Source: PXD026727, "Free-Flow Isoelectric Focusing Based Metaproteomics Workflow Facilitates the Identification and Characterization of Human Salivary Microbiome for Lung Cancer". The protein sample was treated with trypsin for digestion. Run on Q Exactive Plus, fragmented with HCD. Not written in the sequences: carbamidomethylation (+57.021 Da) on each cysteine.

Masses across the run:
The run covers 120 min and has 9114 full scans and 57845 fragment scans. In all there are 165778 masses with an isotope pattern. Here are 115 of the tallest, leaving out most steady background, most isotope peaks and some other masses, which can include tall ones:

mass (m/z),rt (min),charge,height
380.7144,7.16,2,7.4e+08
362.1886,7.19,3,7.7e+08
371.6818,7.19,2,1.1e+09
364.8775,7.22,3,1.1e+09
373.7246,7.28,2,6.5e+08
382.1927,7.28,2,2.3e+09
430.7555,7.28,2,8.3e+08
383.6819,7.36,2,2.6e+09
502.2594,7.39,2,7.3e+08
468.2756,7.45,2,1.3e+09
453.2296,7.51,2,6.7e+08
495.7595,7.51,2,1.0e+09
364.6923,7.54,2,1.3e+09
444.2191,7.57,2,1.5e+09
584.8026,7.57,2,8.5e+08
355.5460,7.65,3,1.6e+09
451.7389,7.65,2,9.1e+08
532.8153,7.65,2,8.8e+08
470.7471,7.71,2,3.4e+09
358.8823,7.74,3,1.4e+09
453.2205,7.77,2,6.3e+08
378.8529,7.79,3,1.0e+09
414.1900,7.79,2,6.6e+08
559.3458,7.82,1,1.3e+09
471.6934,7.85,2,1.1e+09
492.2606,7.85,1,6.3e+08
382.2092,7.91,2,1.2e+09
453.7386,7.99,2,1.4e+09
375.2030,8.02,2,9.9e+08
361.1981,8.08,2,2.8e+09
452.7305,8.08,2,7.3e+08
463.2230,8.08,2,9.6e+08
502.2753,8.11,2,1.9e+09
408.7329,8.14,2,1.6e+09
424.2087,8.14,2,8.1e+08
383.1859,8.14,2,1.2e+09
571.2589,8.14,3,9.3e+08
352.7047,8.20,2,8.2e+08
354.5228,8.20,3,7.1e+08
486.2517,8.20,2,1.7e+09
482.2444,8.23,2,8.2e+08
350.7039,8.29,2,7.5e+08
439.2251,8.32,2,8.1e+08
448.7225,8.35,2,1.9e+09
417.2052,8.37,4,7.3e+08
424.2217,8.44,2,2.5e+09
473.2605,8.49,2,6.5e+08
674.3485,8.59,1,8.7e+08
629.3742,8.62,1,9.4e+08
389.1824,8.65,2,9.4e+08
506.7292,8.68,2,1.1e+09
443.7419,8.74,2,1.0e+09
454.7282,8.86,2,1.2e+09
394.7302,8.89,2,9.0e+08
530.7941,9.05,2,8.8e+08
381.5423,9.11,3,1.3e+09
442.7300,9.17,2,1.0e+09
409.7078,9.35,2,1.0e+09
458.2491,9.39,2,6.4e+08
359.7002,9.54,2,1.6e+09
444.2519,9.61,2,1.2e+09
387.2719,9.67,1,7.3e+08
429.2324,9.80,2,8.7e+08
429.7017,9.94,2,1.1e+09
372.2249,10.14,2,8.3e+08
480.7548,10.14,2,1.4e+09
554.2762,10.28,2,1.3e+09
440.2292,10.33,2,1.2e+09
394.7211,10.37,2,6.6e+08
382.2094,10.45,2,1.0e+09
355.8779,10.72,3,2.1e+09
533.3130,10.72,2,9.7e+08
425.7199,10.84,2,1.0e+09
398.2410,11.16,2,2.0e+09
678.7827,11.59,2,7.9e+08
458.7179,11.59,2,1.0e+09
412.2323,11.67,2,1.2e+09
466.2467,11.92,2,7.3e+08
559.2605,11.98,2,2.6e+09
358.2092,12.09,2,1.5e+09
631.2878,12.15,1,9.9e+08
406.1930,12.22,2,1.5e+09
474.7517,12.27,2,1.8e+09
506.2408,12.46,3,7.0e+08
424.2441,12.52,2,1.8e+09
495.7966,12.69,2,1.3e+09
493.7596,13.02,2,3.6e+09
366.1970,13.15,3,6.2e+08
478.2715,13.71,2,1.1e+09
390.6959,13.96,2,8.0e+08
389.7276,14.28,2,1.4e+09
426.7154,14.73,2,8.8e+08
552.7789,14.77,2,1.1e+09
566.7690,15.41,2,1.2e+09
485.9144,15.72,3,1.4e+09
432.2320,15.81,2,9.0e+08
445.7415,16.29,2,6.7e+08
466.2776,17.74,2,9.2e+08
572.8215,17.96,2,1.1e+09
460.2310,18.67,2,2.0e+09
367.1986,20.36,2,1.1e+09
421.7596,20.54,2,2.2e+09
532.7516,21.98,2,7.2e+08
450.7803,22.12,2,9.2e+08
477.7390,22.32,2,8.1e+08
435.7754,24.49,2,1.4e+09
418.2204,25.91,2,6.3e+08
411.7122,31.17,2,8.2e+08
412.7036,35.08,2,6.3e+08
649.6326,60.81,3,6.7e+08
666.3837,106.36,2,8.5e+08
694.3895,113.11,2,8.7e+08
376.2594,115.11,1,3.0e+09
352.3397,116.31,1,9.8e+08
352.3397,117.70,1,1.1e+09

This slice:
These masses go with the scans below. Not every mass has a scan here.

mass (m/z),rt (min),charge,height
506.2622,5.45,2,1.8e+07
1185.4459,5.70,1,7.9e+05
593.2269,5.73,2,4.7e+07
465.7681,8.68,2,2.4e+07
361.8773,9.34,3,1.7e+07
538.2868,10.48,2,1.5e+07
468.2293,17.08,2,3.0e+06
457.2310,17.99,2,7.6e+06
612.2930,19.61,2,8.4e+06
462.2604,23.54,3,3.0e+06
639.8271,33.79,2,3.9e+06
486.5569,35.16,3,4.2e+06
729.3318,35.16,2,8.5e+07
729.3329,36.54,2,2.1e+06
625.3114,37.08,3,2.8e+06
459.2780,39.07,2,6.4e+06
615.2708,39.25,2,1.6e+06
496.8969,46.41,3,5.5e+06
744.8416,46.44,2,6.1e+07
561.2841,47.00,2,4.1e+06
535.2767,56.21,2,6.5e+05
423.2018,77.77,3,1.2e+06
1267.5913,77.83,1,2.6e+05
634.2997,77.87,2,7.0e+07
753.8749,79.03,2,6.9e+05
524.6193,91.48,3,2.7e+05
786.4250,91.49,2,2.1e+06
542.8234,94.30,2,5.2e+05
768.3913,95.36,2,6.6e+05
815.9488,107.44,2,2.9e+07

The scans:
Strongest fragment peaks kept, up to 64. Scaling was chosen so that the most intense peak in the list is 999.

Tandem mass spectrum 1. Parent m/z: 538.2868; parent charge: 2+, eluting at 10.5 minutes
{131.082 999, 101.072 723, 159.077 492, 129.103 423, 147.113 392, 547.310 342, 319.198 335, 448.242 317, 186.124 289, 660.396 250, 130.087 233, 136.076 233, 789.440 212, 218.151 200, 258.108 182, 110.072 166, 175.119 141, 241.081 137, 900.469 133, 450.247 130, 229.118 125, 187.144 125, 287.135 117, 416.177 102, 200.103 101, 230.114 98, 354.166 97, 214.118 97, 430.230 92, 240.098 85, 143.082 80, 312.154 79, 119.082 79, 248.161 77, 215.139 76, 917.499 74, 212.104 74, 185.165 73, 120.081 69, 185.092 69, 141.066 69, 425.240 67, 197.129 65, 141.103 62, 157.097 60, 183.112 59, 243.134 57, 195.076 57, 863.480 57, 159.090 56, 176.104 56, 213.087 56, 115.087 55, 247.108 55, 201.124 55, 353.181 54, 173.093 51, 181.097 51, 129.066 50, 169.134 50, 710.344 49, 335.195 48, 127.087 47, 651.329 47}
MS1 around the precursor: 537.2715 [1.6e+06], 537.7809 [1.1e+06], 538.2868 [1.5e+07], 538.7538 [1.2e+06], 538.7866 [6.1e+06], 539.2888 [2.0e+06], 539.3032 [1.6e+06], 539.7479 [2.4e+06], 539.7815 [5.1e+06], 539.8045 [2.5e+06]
Top hit: SAQEIVETAK
Assignment confidence: confident
Assignments:
ion	m/z
Q immonium	101.07
y1-H2O	129.10
y1-NH3	130.09
a2	131.08
b2-H2O	141.07
y1	147.11
b2	159.08
internal-TA	173.09
internal-AQ	200.10
y2-NH3	201.12
internal-EI-CO	215.14
y2	218.15
internal-VE	229.12
internal-QE-CO	230.11
internal-QE-H2O	240.10
internal-EI	243.13
internal-QE	258.11
b3	287.14
y3	319.20
b4	416.18
y4-H2O	430.23
y4	448.24
y8-H2O²⁺	450.25
y5	547.31
y6	660.40
y7	789.44
y8-NH3	900.47
y8	917.50

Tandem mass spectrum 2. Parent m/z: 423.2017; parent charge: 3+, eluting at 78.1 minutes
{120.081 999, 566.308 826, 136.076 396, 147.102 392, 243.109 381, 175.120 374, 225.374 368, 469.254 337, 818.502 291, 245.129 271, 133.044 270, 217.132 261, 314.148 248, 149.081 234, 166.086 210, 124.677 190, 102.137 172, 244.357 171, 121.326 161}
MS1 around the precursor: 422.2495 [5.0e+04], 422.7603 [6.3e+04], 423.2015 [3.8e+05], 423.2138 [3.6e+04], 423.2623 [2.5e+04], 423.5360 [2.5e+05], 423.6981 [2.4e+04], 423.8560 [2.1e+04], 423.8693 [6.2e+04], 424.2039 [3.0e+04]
Top hit: NQADCIPFFR
Assignment confidence: confident
Assignments:
ion	m/z
F immonium	120.08
C(cam) immonium	133.04
y1	175.12
internal-PF-CO	217.13
b2	243.11
internal-PF	245.13
b3	314.15
y3	469.25
y4	566.31

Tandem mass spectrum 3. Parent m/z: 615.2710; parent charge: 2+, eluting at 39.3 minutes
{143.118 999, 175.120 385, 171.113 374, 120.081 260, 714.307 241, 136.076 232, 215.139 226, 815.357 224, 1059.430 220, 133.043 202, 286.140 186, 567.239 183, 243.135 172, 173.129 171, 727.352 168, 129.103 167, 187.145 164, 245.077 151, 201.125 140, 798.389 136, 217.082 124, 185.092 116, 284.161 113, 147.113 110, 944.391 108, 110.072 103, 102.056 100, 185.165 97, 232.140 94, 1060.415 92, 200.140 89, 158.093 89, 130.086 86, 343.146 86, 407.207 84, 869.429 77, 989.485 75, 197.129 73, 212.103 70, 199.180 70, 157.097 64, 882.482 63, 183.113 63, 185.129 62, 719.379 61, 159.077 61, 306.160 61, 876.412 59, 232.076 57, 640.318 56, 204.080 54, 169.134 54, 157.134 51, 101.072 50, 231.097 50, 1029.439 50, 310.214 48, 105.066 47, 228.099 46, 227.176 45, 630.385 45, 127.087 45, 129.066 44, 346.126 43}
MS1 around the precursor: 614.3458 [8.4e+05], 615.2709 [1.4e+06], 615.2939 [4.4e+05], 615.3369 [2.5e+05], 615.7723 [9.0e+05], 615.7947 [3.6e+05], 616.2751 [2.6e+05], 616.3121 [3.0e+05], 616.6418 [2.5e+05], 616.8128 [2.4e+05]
Top hit: GLDETFCTMR
Assignment confidence: confident
Assignments:
ion	m/z
E immonium	102.06
F immonium	120.08
C(cam) immonium	133.04
a2	143.12
y1-NH3	158.09
b2	171.11
y1	175.12
internal-DE-CO	217.08
internal-ET	231.10
internal-DE	245.08
b3	286.14
y2	306.16
internal-DET	346.13
y3	407.21
y4	567.24
y5	714.31
y6	815.36
y7	944.39
y8	1059.43

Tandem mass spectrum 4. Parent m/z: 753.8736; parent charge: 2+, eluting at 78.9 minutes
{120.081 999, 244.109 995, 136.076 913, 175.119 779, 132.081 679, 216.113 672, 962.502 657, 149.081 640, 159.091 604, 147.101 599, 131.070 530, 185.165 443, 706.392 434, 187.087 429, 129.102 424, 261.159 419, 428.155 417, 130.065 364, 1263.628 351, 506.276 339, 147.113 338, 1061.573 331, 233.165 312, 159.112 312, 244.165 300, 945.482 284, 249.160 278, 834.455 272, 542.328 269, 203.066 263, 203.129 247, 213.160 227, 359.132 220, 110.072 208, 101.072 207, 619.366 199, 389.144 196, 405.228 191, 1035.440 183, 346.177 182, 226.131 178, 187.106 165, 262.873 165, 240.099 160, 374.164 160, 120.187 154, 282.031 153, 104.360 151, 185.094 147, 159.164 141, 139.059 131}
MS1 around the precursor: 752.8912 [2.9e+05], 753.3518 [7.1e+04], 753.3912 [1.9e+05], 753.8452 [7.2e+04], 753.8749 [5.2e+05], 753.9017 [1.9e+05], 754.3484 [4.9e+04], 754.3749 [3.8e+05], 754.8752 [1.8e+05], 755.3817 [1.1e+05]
Top hit: GWDSVQQSITMVR
Assignment confidence: confident
Assignments:
ion	m/z
Q immonium	101.07
W immonium	159.09
y1	175.12
a2	216.11
b2	244.11
internal-ITM	346.18
b3	359.13
internal-WDS	389.14
y3	405.23
b4-H2O	428.16
y4	506.28
y5	619.37
y6	706.39
y7	834.46
y8-NH3	945.48
y8	962.50
y9	1061.57
y11	1263.63

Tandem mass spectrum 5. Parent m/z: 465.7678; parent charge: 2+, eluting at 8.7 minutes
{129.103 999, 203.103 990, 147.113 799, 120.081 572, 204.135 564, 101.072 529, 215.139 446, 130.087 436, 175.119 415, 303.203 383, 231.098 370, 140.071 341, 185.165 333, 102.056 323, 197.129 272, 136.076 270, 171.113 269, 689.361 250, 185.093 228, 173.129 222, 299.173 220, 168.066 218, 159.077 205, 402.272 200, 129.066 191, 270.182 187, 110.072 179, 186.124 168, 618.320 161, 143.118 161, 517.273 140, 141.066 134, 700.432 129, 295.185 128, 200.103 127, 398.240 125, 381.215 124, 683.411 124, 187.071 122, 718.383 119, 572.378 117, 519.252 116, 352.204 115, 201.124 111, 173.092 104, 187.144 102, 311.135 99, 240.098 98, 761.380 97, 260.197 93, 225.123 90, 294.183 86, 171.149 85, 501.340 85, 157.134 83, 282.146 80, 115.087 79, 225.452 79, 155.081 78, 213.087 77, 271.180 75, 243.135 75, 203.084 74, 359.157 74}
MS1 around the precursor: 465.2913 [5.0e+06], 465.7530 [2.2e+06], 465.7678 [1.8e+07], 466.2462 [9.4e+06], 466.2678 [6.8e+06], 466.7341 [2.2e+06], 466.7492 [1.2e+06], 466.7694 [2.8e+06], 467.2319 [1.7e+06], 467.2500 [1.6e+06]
Top hit: TEQAVVVGK
Assignment confidence: confident
Assignments:
ion	m/z
Q immonium	101.07
E immonium	102.06
y1-H2O	129.10
y1-NH3	130.09
y1	147.11
y2-H2O	186.12
a2	203.10
y2	204.14
b2-H2O	213.09
b2	231.10
internal-AVV	270.18
internal-AVV 13C	271.18
internal-QAV	299.17
y3	303.20
b3	359.16
internal-QAVV	398.24
y4	402.27
y5	501.34
y6	572.38
y7-NH3	683.41
y7	700.43

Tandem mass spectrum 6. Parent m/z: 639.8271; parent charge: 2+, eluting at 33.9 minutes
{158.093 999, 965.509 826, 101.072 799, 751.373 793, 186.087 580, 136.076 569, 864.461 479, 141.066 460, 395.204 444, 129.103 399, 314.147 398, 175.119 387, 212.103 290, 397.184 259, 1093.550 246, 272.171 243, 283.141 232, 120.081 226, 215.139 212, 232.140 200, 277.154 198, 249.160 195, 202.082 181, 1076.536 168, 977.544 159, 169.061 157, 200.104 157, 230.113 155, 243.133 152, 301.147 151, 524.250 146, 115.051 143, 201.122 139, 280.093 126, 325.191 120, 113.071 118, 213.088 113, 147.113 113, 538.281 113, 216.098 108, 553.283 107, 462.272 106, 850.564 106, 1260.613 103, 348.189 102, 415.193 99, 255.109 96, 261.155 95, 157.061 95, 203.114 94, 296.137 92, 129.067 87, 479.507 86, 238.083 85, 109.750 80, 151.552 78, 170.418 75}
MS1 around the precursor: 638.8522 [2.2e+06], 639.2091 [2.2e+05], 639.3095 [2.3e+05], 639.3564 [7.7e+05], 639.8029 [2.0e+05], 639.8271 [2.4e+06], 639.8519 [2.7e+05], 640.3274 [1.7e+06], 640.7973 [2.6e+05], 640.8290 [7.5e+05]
Top hit: NAQTLLNEYGR
Assignment confidence: confident
Assignments:
ion	m/z
Q immonium	101.07
Y immonium	136.08
a2	158.09
b2-NH3	169.06
y1	175.12
b2	186.09
internal-AQ	200.10
internal-QT-H2O	212.10
internal-TL	215.14
internal-QT	230.11
y2	232.14
internal-AQT-H2O	283.14
b3-H2O	296.14
internal-AQT	301.15
b3	314.15
y3	395.20
b4-H2O	397.18
b4	415.19
y4	524.25
y9-H2O²⁺	538.28
y6	751.37
y7	864.46
y8	965.51
y9-NH3	1076.54

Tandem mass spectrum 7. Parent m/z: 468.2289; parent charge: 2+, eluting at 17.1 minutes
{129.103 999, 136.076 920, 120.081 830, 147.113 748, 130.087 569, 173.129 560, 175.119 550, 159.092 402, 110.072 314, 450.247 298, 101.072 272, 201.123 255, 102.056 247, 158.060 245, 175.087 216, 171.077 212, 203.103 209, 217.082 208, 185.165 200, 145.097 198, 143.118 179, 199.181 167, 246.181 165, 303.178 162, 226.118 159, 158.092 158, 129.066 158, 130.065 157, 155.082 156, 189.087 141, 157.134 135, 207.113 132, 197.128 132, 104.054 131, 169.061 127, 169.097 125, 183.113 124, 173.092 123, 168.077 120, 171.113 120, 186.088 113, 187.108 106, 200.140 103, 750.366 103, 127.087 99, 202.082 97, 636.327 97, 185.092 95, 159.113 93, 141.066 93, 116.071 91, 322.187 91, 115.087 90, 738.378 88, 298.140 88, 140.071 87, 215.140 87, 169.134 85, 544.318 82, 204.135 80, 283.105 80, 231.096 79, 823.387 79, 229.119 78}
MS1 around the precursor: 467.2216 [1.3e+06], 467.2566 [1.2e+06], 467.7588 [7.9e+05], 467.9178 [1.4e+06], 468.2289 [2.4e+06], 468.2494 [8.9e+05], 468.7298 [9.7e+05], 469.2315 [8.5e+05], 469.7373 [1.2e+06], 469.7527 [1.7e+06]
Top hit: QGNWFQR
Assignment confidence: confident
Assignments:
ion	m/z
a1	101.07
F immonium	120.08
a2	158.09
W immonium	159.09
b2-H2O	168.08
b2-NH3	169.06
y1	175.12
b2	186.09
b3-NH3	283.11
y2	303.18
y3	450.25
y4	636.33
y5	750.37

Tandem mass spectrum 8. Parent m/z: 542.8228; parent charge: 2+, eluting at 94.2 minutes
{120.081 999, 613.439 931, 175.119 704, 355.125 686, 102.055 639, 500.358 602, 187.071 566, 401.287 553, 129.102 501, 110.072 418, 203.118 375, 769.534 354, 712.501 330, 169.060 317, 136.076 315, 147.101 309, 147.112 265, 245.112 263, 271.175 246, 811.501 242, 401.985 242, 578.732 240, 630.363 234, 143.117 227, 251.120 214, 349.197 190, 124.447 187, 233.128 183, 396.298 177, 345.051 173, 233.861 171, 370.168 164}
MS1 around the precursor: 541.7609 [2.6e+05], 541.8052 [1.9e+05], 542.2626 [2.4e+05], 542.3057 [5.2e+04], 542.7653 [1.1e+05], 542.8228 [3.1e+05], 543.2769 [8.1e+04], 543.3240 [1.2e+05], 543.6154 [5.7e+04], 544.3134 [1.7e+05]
Top hit: EGEGVIVLLR
Assignment confidence: confident
Assignments:
ion	m/z
a1	102.06
b2-H2O	169.06
y1	175.12
b2	187.07
y2-NH3	271.18
b4-H2O	355.13
y3	401.29
y4	500.36
y5	613.44
y6	712.50
y7	769.53

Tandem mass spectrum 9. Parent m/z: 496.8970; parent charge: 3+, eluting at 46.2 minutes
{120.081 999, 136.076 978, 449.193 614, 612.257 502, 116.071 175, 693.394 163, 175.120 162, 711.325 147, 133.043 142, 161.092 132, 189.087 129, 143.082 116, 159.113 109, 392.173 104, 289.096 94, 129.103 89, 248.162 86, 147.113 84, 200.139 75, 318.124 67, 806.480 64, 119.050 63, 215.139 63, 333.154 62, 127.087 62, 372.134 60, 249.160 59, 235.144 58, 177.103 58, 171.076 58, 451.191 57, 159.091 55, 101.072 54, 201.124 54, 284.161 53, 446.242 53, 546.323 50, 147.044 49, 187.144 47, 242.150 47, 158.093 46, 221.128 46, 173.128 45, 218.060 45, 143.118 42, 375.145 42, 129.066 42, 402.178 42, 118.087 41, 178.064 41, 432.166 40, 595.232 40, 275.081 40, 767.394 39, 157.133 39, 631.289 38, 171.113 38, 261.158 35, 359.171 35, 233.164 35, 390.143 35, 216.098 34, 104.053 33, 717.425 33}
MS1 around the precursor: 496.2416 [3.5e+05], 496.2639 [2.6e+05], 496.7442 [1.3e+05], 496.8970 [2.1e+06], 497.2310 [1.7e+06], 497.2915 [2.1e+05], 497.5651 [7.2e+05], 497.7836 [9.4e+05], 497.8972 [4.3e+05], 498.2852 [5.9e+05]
Top hit: AGLCQTFVYGGCR
Assignment confidence: confident
Assignments:
ion	m/z
a2	101.07
F immonium	120.08
b2	129.07
C(cam) immonium	133.04
Y immonium	136.08
internal-GL-CO	143.12
y1-NH3	158.09
internal-GL	171.11
y1	175.12
internal-GC	218.06
b3	242.15
internal-GGC	275.08
internal-CQ	289.10
y2-NH3	318.12
internal-CQT-H2O	372.13
y3-NH3	375.15
internal-CQT	390.14
y3	392.17
b4	402.18
y4-NH3	432.17
y4	449.19
y5-NH3	595.23
y5	612.26
b6	631.29
y6	711.33

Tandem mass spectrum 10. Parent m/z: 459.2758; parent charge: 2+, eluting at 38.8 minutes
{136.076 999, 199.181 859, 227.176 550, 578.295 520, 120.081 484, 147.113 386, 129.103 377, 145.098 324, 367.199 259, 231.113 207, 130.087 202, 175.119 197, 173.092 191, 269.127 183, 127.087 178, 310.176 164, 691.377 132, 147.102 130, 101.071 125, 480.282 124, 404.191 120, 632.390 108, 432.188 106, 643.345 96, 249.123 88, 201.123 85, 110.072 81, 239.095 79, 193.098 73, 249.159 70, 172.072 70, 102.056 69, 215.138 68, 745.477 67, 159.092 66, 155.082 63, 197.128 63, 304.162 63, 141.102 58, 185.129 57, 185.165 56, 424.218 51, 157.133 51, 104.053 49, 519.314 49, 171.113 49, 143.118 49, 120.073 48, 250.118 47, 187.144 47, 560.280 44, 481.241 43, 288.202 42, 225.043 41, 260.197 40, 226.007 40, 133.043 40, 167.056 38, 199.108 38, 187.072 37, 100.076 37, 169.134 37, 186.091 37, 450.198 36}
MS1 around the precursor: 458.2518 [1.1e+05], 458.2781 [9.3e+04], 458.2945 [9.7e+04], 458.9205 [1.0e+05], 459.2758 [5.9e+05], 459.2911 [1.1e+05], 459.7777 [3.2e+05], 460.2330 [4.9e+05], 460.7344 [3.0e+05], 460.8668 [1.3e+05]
Top hit: LLIPGNYK
Assignment confidence: fairly confident
Assignments:
ion	m/z
internal-PG-CO	127.09
y1-H2O	129.10
y1-NH3	130.09
Y immonium	136.08
y1	147.11
internal-PG	155.08
internal-GN	172.07
a2	199.18
b2	227.18
internal-PGN	269.13
y2	310.18
y3	424.22
internal-PGNY	432.19
y4	481.24
y5	578.30
y6	691.38

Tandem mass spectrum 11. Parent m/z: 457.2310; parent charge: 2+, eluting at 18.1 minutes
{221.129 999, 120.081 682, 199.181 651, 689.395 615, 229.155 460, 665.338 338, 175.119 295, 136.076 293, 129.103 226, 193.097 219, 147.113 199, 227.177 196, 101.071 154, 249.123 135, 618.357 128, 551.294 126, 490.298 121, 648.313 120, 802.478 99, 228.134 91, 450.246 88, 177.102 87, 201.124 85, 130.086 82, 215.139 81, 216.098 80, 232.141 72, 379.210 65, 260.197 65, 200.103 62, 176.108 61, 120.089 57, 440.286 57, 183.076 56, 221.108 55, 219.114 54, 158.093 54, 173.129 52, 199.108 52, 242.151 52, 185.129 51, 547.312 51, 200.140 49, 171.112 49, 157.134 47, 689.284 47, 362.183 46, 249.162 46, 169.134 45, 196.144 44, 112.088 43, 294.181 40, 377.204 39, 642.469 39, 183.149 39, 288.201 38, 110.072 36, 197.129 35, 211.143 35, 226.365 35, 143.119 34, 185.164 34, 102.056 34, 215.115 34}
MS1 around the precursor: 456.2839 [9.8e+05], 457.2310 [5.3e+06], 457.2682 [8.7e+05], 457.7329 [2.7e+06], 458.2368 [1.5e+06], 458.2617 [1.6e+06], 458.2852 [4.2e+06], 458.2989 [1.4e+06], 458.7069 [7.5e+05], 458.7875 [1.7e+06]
Top hit: TFNTAFGR
Assignment confidence: confident
Assignments:
ion	m/z
R-NH3 immonium	112.09
F immonium	120.08
y1-NH3	158.09
y1	175.12
y2-NH3	215.12
a2	221.13
y2	232.14
b2	249.12
y3-NH3	362.18
y3	379.21
y4	450.25
y5	551.29
y6-NH3	648.31
y6	665.34

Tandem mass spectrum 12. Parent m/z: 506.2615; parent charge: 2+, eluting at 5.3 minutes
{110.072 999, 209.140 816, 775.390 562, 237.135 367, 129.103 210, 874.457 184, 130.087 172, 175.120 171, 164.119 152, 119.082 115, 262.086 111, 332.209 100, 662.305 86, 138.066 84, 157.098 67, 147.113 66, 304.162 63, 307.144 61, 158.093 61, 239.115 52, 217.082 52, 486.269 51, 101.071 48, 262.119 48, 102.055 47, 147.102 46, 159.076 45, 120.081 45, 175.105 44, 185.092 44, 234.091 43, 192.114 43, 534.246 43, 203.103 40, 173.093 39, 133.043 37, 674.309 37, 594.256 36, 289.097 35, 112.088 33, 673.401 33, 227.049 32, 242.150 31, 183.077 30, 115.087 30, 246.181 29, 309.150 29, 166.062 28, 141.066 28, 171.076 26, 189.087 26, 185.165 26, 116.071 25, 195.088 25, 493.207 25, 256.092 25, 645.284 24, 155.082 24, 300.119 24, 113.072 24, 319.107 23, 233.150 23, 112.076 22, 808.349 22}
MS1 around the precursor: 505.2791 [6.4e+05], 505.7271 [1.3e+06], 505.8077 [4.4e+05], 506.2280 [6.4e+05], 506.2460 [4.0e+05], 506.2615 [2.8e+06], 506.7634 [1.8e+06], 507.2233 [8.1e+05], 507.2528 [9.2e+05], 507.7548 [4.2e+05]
Top hit: HVLQCQAR
Assignment confidence: confident
Assignments:
ion	m/z
Q immonium	101.07
H immonium	110.07
R-NH3 immonium	112.09
C(cam) immonium	133.04
y1-NH3	158.09
y1	175.12
a2	209.14
b2	237.14
internal-LQ	242.15
internal-QC	289.10
b3-H2O	332.21
y4	534.25
y5-NH3	645.28
y5	662.31
y6	775.39
y7	874.46

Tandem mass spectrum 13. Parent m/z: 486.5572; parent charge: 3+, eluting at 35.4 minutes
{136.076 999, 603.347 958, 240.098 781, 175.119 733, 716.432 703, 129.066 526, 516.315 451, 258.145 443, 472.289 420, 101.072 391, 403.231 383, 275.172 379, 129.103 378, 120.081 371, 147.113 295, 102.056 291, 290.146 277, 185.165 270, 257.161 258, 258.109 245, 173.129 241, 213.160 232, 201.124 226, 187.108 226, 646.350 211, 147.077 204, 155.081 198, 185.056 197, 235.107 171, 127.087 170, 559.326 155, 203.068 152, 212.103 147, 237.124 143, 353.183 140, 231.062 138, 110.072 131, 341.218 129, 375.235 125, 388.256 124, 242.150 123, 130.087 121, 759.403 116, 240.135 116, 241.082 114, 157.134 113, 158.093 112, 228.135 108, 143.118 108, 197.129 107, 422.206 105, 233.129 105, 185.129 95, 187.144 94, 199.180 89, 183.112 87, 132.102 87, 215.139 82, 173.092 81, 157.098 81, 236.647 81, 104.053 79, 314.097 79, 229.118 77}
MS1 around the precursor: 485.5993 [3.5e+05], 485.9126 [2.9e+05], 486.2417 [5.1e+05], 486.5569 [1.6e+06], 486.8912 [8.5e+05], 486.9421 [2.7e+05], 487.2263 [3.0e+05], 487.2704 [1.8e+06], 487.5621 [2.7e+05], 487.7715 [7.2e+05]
Top hit: DDTYGPYSSPSLR
Assignment confidence: confident
Assignments:
ion	m/z
Y immonium	136.08
y1-NH3	158.09
y1	175.12
a2	203.07
y4-NH3²⁺	228.14
b2	231.06
y4²⁺	236.65
b3-H2O	314.10
y3	375.24
y4	472.29
y5	559.33
y6	646.35

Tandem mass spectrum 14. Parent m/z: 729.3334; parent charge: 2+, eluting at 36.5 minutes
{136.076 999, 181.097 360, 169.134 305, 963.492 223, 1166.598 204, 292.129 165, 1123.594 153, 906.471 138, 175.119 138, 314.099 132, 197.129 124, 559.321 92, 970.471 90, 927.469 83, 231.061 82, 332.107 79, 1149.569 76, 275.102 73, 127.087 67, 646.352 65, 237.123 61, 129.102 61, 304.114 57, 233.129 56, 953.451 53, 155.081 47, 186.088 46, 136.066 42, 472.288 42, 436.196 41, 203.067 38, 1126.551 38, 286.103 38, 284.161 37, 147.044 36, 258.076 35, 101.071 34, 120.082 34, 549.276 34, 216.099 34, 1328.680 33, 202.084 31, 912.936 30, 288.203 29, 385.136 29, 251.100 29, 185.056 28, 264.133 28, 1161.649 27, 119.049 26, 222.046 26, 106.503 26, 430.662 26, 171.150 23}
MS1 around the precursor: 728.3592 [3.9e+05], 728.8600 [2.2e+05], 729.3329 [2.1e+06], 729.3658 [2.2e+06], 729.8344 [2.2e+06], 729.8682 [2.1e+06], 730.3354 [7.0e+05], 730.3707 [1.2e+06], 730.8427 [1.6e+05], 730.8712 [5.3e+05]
The same neutral mass as scan 13, at another charge. Recurring here: that scan's b2, y1, y4, y5 and y6.
Top hit: DDTYGPYSSPSLR
Assignment confidence: confident
Assignments:
ion	m/z
internal-GP-CO	127.09
Y immonium	136.08
internal-GP	155.08
y1	175.12
a2	203.07
b2	231.06
internal-YS	251.10
y2	288.20
a3	304.11
b3-H2O	314.10
b3	332.11
y4	472.29
y5	559.32
y6	646.35
y8	906.47
y9	963.49
y10	1126.55

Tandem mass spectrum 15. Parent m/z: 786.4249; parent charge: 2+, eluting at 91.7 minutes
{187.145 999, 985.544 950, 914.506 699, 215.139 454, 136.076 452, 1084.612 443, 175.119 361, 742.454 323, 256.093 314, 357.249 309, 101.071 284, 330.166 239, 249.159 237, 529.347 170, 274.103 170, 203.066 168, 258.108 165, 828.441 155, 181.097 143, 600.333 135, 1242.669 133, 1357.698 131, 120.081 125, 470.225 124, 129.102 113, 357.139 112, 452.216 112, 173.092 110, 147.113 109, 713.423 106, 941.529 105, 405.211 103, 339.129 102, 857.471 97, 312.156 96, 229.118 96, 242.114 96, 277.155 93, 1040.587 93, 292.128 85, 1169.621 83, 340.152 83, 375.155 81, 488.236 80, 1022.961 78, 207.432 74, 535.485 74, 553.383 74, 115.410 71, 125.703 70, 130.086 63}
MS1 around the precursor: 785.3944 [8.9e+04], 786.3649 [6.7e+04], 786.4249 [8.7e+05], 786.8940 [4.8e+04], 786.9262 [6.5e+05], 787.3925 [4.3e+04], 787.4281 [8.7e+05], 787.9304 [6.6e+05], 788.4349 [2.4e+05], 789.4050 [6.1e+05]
Top hit: TLDSAVAGDNVGALLR
Assignment confidence: confident
Assignments:
ion	m/z
y1	175.12
a2	187.15
internal-DS	203.07
b2	215.14
internal-LD	229.12
internal-DSA-H2O	256.09
internal-DSA	274.10
b3-H2O	312.16
b3	330.17
b5-H2O	470.23
b5	488.24
y5	529.35
y7	742.45
y9	914.51
y10	985.54
y11	1084.61
y13	1242.67
y14	1357.70

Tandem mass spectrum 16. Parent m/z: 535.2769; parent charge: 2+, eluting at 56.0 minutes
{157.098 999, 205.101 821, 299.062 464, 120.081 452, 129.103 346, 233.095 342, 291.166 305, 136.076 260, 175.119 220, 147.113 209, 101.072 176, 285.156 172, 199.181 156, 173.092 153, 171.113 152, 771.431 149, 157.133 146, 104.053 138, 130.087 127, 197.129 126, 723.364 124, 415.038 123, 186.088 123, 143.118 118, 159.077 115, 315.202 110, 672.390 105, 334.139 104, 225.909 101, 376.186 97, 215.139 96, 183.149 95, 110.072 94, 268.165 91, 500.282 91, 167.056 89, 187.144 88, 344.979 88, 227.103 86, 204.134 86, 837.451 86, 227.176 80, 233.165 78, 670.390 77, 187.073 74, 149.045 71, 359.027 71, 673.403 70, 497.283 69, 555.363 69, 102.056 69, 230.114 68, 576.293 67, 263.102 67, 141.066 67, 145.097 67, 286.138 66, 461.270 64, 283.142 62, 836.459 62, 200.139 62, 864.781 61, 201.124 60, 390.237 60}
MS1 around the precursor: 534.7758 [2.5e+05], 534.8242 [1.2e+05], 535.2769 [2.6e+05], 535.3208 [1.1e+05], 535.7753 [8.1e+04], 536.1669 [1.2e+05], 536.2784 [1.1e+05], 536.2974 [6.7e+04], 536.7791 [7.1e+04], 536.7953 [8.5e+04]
Top hit: TMLFDAVSGK isolated at M+1
Assignment confidence: confident
Assignments:
ion	m/z
M immonium	104.05
F immonium	120.08
y1-H2O	129.10
y1-NH3	130.09
y1	147.11
y2	204.13
a2	205.10
b2	233.10
internal-DAV	286.14
y3	291.17
internal-FDA	334.14
internal-LFD	376.19
y4	390.24
y5	461.27
y6	576.29
y7	723.36
y8	836.46
y8 13C	837.45

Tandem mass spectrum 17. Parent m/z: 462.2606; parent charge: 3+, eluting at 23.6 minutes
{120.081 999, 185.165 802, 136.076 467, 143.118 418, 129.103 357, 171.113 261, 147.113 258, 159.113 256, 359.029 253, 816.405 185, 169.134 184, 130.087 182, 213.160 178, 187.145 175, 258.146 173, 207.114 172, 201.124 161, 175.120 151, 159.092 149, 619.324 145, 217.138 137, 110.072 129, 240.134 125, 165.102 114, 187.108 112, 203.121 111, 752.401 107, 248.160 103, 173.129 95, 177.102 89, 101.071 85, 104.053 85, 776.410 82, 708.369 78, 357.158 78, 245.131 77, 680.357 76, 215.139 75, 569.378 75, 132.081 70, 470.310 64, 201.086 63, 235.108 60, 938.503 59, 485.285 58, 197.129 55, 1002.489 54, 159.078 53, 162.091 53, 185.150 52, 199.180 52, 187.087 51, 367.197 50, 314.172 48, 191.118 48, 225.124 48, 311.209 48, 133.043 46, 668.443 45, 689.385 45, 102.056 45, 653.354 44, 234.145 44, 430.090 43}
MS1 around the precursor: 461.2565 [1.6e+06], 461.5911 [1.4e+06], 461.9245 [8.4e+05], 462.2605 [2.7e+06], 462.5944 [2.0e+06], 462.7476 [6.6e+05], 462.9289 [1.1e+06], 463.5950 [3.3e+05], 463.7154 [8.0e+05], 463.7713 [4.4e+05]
Top hit: LVGLSVGQM(+15.99)HVTK
Assignment confidence: confident
Assignments:
ion	m/z
Q immonium	101.07
M immonium	104.05
H immonium	110.07
y1-H2O	129.10
y1-NH3	130.09
y1	147.11
a2	185.17
b2	213.16
internal-GLS-H2O	240.13
y2	248.16
internal-GLS	258.15
b6	569.38
y7-CH4SO	752.40
y7	816.41
y9-CH4SO	938.50
y9	1002.49

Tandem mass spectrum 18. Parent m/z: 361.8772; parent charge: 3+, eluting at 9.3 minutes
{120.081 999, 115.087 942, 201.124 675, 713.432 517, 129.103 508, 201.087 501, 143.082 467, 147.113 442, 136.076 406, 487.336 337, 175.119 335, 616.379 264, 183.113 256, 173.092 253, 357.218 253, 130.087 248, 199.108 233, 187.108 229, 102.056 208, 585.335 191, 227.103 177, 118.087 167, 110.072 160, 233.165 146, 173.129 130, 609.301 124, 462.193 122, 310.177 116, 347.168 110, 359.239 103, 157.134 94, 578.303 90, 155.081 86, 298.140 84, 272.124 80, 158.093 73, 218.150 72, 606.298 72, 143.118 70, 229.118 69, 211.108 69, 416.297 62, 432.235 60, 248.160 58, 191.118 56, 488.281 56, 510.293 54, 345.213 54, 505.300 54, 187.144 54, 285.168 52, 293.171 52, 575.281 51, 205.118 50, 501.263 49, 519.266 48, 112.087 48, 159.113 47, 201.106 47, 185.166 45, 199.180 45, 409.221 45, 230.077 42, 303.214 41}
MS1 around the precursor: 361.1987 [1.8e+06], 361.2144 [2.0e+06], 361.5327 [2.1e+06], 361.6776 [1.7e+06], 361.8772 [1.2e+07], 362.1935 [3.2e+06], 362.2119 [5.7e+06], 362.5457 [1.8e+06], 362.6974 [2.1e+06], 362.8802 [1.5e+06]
Top hit: AAEVPEAIRK
Assignment confidence: confident
Assignments:
ion	m/z
E immonium	102.06
R-NH3 immonium	112.09
a2	115.09
y1-H2O	129.10
y1-NH3	130.09
b2	143.08
y1	147.11
b3	272.12
internal-PEA	298.14
y2	303.21
y6²⁺	357.22
y3	416.30
y4	487.34
y5	616.38
y6	713.43

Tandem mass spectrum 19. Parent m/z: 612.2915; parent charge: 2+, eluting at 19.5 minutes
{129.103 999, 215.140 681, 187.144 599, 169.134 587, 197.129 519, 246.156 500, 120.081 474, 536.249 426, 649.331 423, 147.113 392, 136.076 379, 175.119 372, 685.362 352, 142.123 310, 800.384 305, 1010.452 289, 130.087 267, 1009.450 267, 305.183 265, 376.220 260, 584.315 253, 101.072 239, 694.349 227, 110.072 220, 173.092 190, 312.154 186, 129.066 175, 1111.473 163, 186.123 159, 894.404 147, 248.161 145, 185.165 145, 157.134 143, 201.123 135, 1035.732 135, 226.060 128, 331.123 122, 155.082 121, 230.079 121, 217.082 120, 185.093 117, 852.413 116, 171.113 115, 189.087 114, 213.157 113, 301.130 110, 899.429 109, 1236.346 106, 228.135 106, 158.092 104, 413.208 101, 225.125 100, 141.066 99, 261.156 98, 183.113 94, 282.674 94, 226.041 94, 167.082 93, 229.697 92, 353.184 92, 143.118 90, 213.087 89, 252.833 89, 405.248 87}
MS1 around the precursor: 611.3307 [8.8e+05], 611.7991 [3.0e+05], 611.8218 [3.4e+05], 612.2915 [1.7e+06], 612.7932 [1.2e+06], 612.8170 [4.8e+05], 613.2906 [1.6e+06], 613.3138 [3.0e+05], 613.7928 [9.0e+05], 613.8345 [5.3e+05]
Top hit: ITDNMLCAGTK
Assignment confidence: confident
Assignments:
ion	m/z
y1-H2O	129.10
y1-NH3	130.09
y1	147.11
a2	187.14
b2-H2O	197.13
b2	215.14
y2	248.16
y3	305.18
b3-H2O	312.15
internal-TDN	331.12
y4	376.22
y5	536.25
y6	649.33
y9	1009.45
y9 13C	1010.45

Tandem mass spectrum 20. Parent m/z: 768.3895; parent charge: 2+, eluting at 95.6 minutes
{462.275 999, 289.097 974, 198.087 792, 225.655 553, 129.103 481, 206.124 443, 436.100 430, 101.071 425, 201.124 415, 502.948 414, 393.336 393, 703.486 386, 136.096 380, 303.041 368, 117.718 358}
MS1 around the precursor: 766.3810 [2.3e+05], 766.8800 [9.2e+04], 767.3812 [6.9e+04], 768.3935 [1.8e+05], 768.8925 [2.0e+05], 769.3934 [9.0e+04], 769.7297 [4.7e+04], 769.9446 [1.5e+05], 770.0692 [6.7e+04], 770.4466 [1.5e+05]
Top hit: GCALQCAILSPAFK
Assignment confidence: tentative
Assignments:
ion	m/z
Q immonium	101.07
y1-H2O	129.10
b3	289.10
y4	462.28

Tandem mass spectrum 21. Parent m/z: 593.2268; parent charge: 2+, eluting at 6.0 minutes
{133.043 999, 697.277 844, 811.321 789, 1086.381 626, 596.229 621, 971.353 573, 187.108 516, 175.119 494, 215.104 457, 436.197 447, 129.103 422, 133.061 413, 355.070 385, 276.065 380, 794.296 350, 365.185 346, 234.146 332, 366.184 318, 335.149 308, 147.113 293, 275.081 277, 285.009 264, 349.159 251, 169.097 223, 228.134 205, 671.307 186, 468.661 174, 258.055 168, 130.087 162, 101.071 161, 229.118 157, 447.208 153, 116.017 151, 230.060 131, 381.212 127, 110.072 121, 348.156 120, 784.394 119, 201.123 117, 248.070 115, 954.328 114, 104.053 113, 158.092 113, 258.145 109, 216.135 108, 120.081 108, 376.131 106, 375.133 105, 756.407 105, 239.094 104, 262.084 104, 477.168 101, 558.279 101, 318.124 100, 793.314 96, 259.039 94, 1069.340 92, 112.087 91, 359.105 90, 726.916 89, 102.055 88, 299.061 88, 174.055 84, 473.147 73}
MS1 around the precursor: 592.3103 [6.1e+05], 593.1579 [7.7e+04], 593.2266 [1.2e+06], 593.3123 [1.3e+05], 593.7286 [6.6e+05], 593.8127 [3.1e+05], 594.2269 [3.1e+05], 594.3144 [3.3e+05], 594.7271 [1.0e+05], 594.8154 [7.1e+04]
Top hit: VDCNTCTCR
Assignment confidence: confident
Assignments:
ion	m/z
R-NH3 immonium	112.09
C(cam) immonium	133.04
y1-NH3	158.09
y1	175.12
a2	187.11
b2	215.10
internal-DC-CO	248.07
internal-TC	262.08
internal-CN	275.08
internal-DC	276.07
y2-NH3	318.12
y2	335.15
b3	375.13
internal-CNT	376.13
y3	436.20
y7-H2O²⁺	477.17
y4	596.23
y5	697.28
y6-H2O	793.31
y6-NH3	794.30
y6	811.32
y7-NH3	954.33
y7	971.35
y8-NH3	1069.34
y8	1086.38

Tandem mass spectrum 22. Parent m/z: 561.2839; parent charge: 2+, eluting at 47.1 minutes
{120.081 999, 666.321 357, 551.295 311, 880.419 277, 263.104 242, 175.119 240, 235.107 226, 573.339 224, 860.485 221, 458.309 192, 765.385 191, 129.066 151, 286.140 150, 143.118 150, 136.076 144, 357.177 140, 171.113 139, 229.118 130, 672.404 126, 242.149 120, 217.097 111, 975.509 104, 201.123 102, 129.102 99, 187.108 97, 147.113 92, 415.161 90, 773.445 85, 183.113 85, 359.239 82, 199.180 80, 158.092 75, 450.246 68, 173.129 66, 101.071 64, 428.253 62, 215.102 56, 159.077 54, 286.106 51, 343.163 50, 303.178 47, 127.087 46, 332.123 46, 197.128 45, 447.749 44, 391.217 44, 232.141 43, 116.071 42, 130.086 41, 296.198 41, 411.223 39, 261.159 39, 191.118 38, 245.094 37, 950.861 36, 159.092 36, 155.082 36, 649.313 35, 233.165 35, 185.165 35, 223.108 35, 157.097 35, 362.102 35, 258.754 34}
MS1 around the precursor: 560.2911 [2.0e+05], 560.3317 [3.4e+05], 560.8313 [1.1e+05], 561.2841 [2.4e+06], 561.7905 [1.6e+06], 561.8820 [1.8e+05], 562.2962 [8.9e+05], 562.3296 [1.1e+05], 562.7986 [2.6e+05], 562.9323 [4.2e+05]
Top hit: AGLDVDTFAGR
Assignment confidence: confident
Assignments:
ion	m/z
a2	101.07
F immonium	120.08
b2	129.07
internal-GL-CO	143.12
y1-NH3	158.09
internal-GL	171.11
y1	175.12
internal-DV-CO	187.11
internal-LD-CO	201.12
internal-DV	215.10
internal-LD	229.12
y2	232.14
b3	242.15
internal-GLD	286.14
y3	303.18
b4	357.18
y4	450.25
y5	551.30
y6	666.32
y7	765.39
y8	880.42

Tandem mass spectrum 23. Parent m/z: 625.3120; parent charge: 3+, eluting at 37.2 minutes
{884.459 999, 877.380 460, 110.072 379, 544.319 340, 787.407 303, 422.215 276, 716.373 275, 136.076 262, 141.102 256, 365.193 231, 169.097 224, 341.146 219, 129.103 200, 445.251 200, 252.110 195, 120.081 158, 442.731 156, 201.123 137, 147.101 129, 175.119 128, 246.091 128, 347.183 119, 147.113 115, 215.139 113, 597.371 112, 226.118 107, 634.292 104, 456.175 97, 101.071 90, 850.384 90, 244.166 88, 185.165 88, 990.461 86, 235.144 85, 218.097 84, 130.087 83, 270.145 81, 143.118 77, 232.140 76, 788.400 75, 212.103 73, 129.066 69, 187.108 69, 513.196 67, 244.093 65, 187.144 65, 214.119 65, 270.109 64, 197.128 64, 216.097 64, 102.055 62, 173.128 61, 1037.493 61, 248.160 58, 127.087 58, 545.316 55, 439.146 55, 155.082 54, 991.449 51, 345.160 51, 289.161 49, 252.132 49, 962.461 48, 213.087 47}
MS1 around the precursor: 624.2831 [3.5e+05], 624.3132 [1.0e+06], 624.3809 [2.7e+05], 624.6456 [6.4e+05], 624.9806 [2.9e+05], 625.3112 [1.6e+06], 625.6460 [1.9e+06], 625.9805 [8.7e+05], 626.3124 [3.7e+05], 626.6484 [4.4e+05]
Top hit: no confident match

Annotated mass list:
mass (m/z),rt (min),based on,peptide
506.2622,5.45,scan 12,HVLQCQAR
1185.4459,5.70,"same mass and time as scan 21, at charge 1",VDCNTCTCR
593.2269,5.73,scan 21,VDCNTCTCR
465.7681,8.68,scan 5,TEQAVVVGK
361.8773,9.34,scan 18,AAEVPEAIRK
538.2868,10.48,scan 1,SAQEIVETAK
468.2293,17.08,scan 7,QGNWFQR
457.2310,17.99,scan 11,TFNTAFGR
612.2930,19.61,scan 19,ITDNMLCAGTK
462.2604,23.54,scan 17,LVGLSVGQM(+15.99)HVTK
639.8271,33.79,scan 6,NAQTLLNEYGR
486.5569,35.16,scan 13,DDTYGPYSSPSLR
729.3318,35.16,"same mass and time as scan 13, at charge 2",DDTYGPYSSPSLR
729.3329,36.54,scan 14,DDTYGPYSSPSLR
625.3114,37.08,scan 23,unknown
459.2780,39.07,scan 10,LLIPGNYK
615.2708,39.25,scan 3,GLDETFCTMR
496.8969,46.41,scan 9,AGLCQTFVYGGCR
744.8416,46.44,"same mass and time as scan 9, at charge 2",AGLCQTFVYGGCR
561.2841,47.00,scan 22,AGLDVDTFAGR
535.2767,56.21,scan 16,TMLFDAVSGK isolated at M+1
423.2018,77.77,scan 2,NQADCIPFFR
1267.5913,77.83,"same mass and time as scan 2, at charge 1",NQADCIPFFR
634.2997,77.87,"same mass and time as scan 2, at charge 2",NQADCIPFFR
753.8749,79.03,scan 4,GWDSVQQSITMVR
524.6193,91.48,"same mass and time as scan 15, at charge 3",TLDSAVAGDNVGALLR
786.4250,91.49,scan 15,TLDSAVAGDNVGALLR
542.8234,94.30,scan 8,EGEGVIVLLR
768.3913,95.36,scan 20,GCALQCAILSPAFK (uncertain)
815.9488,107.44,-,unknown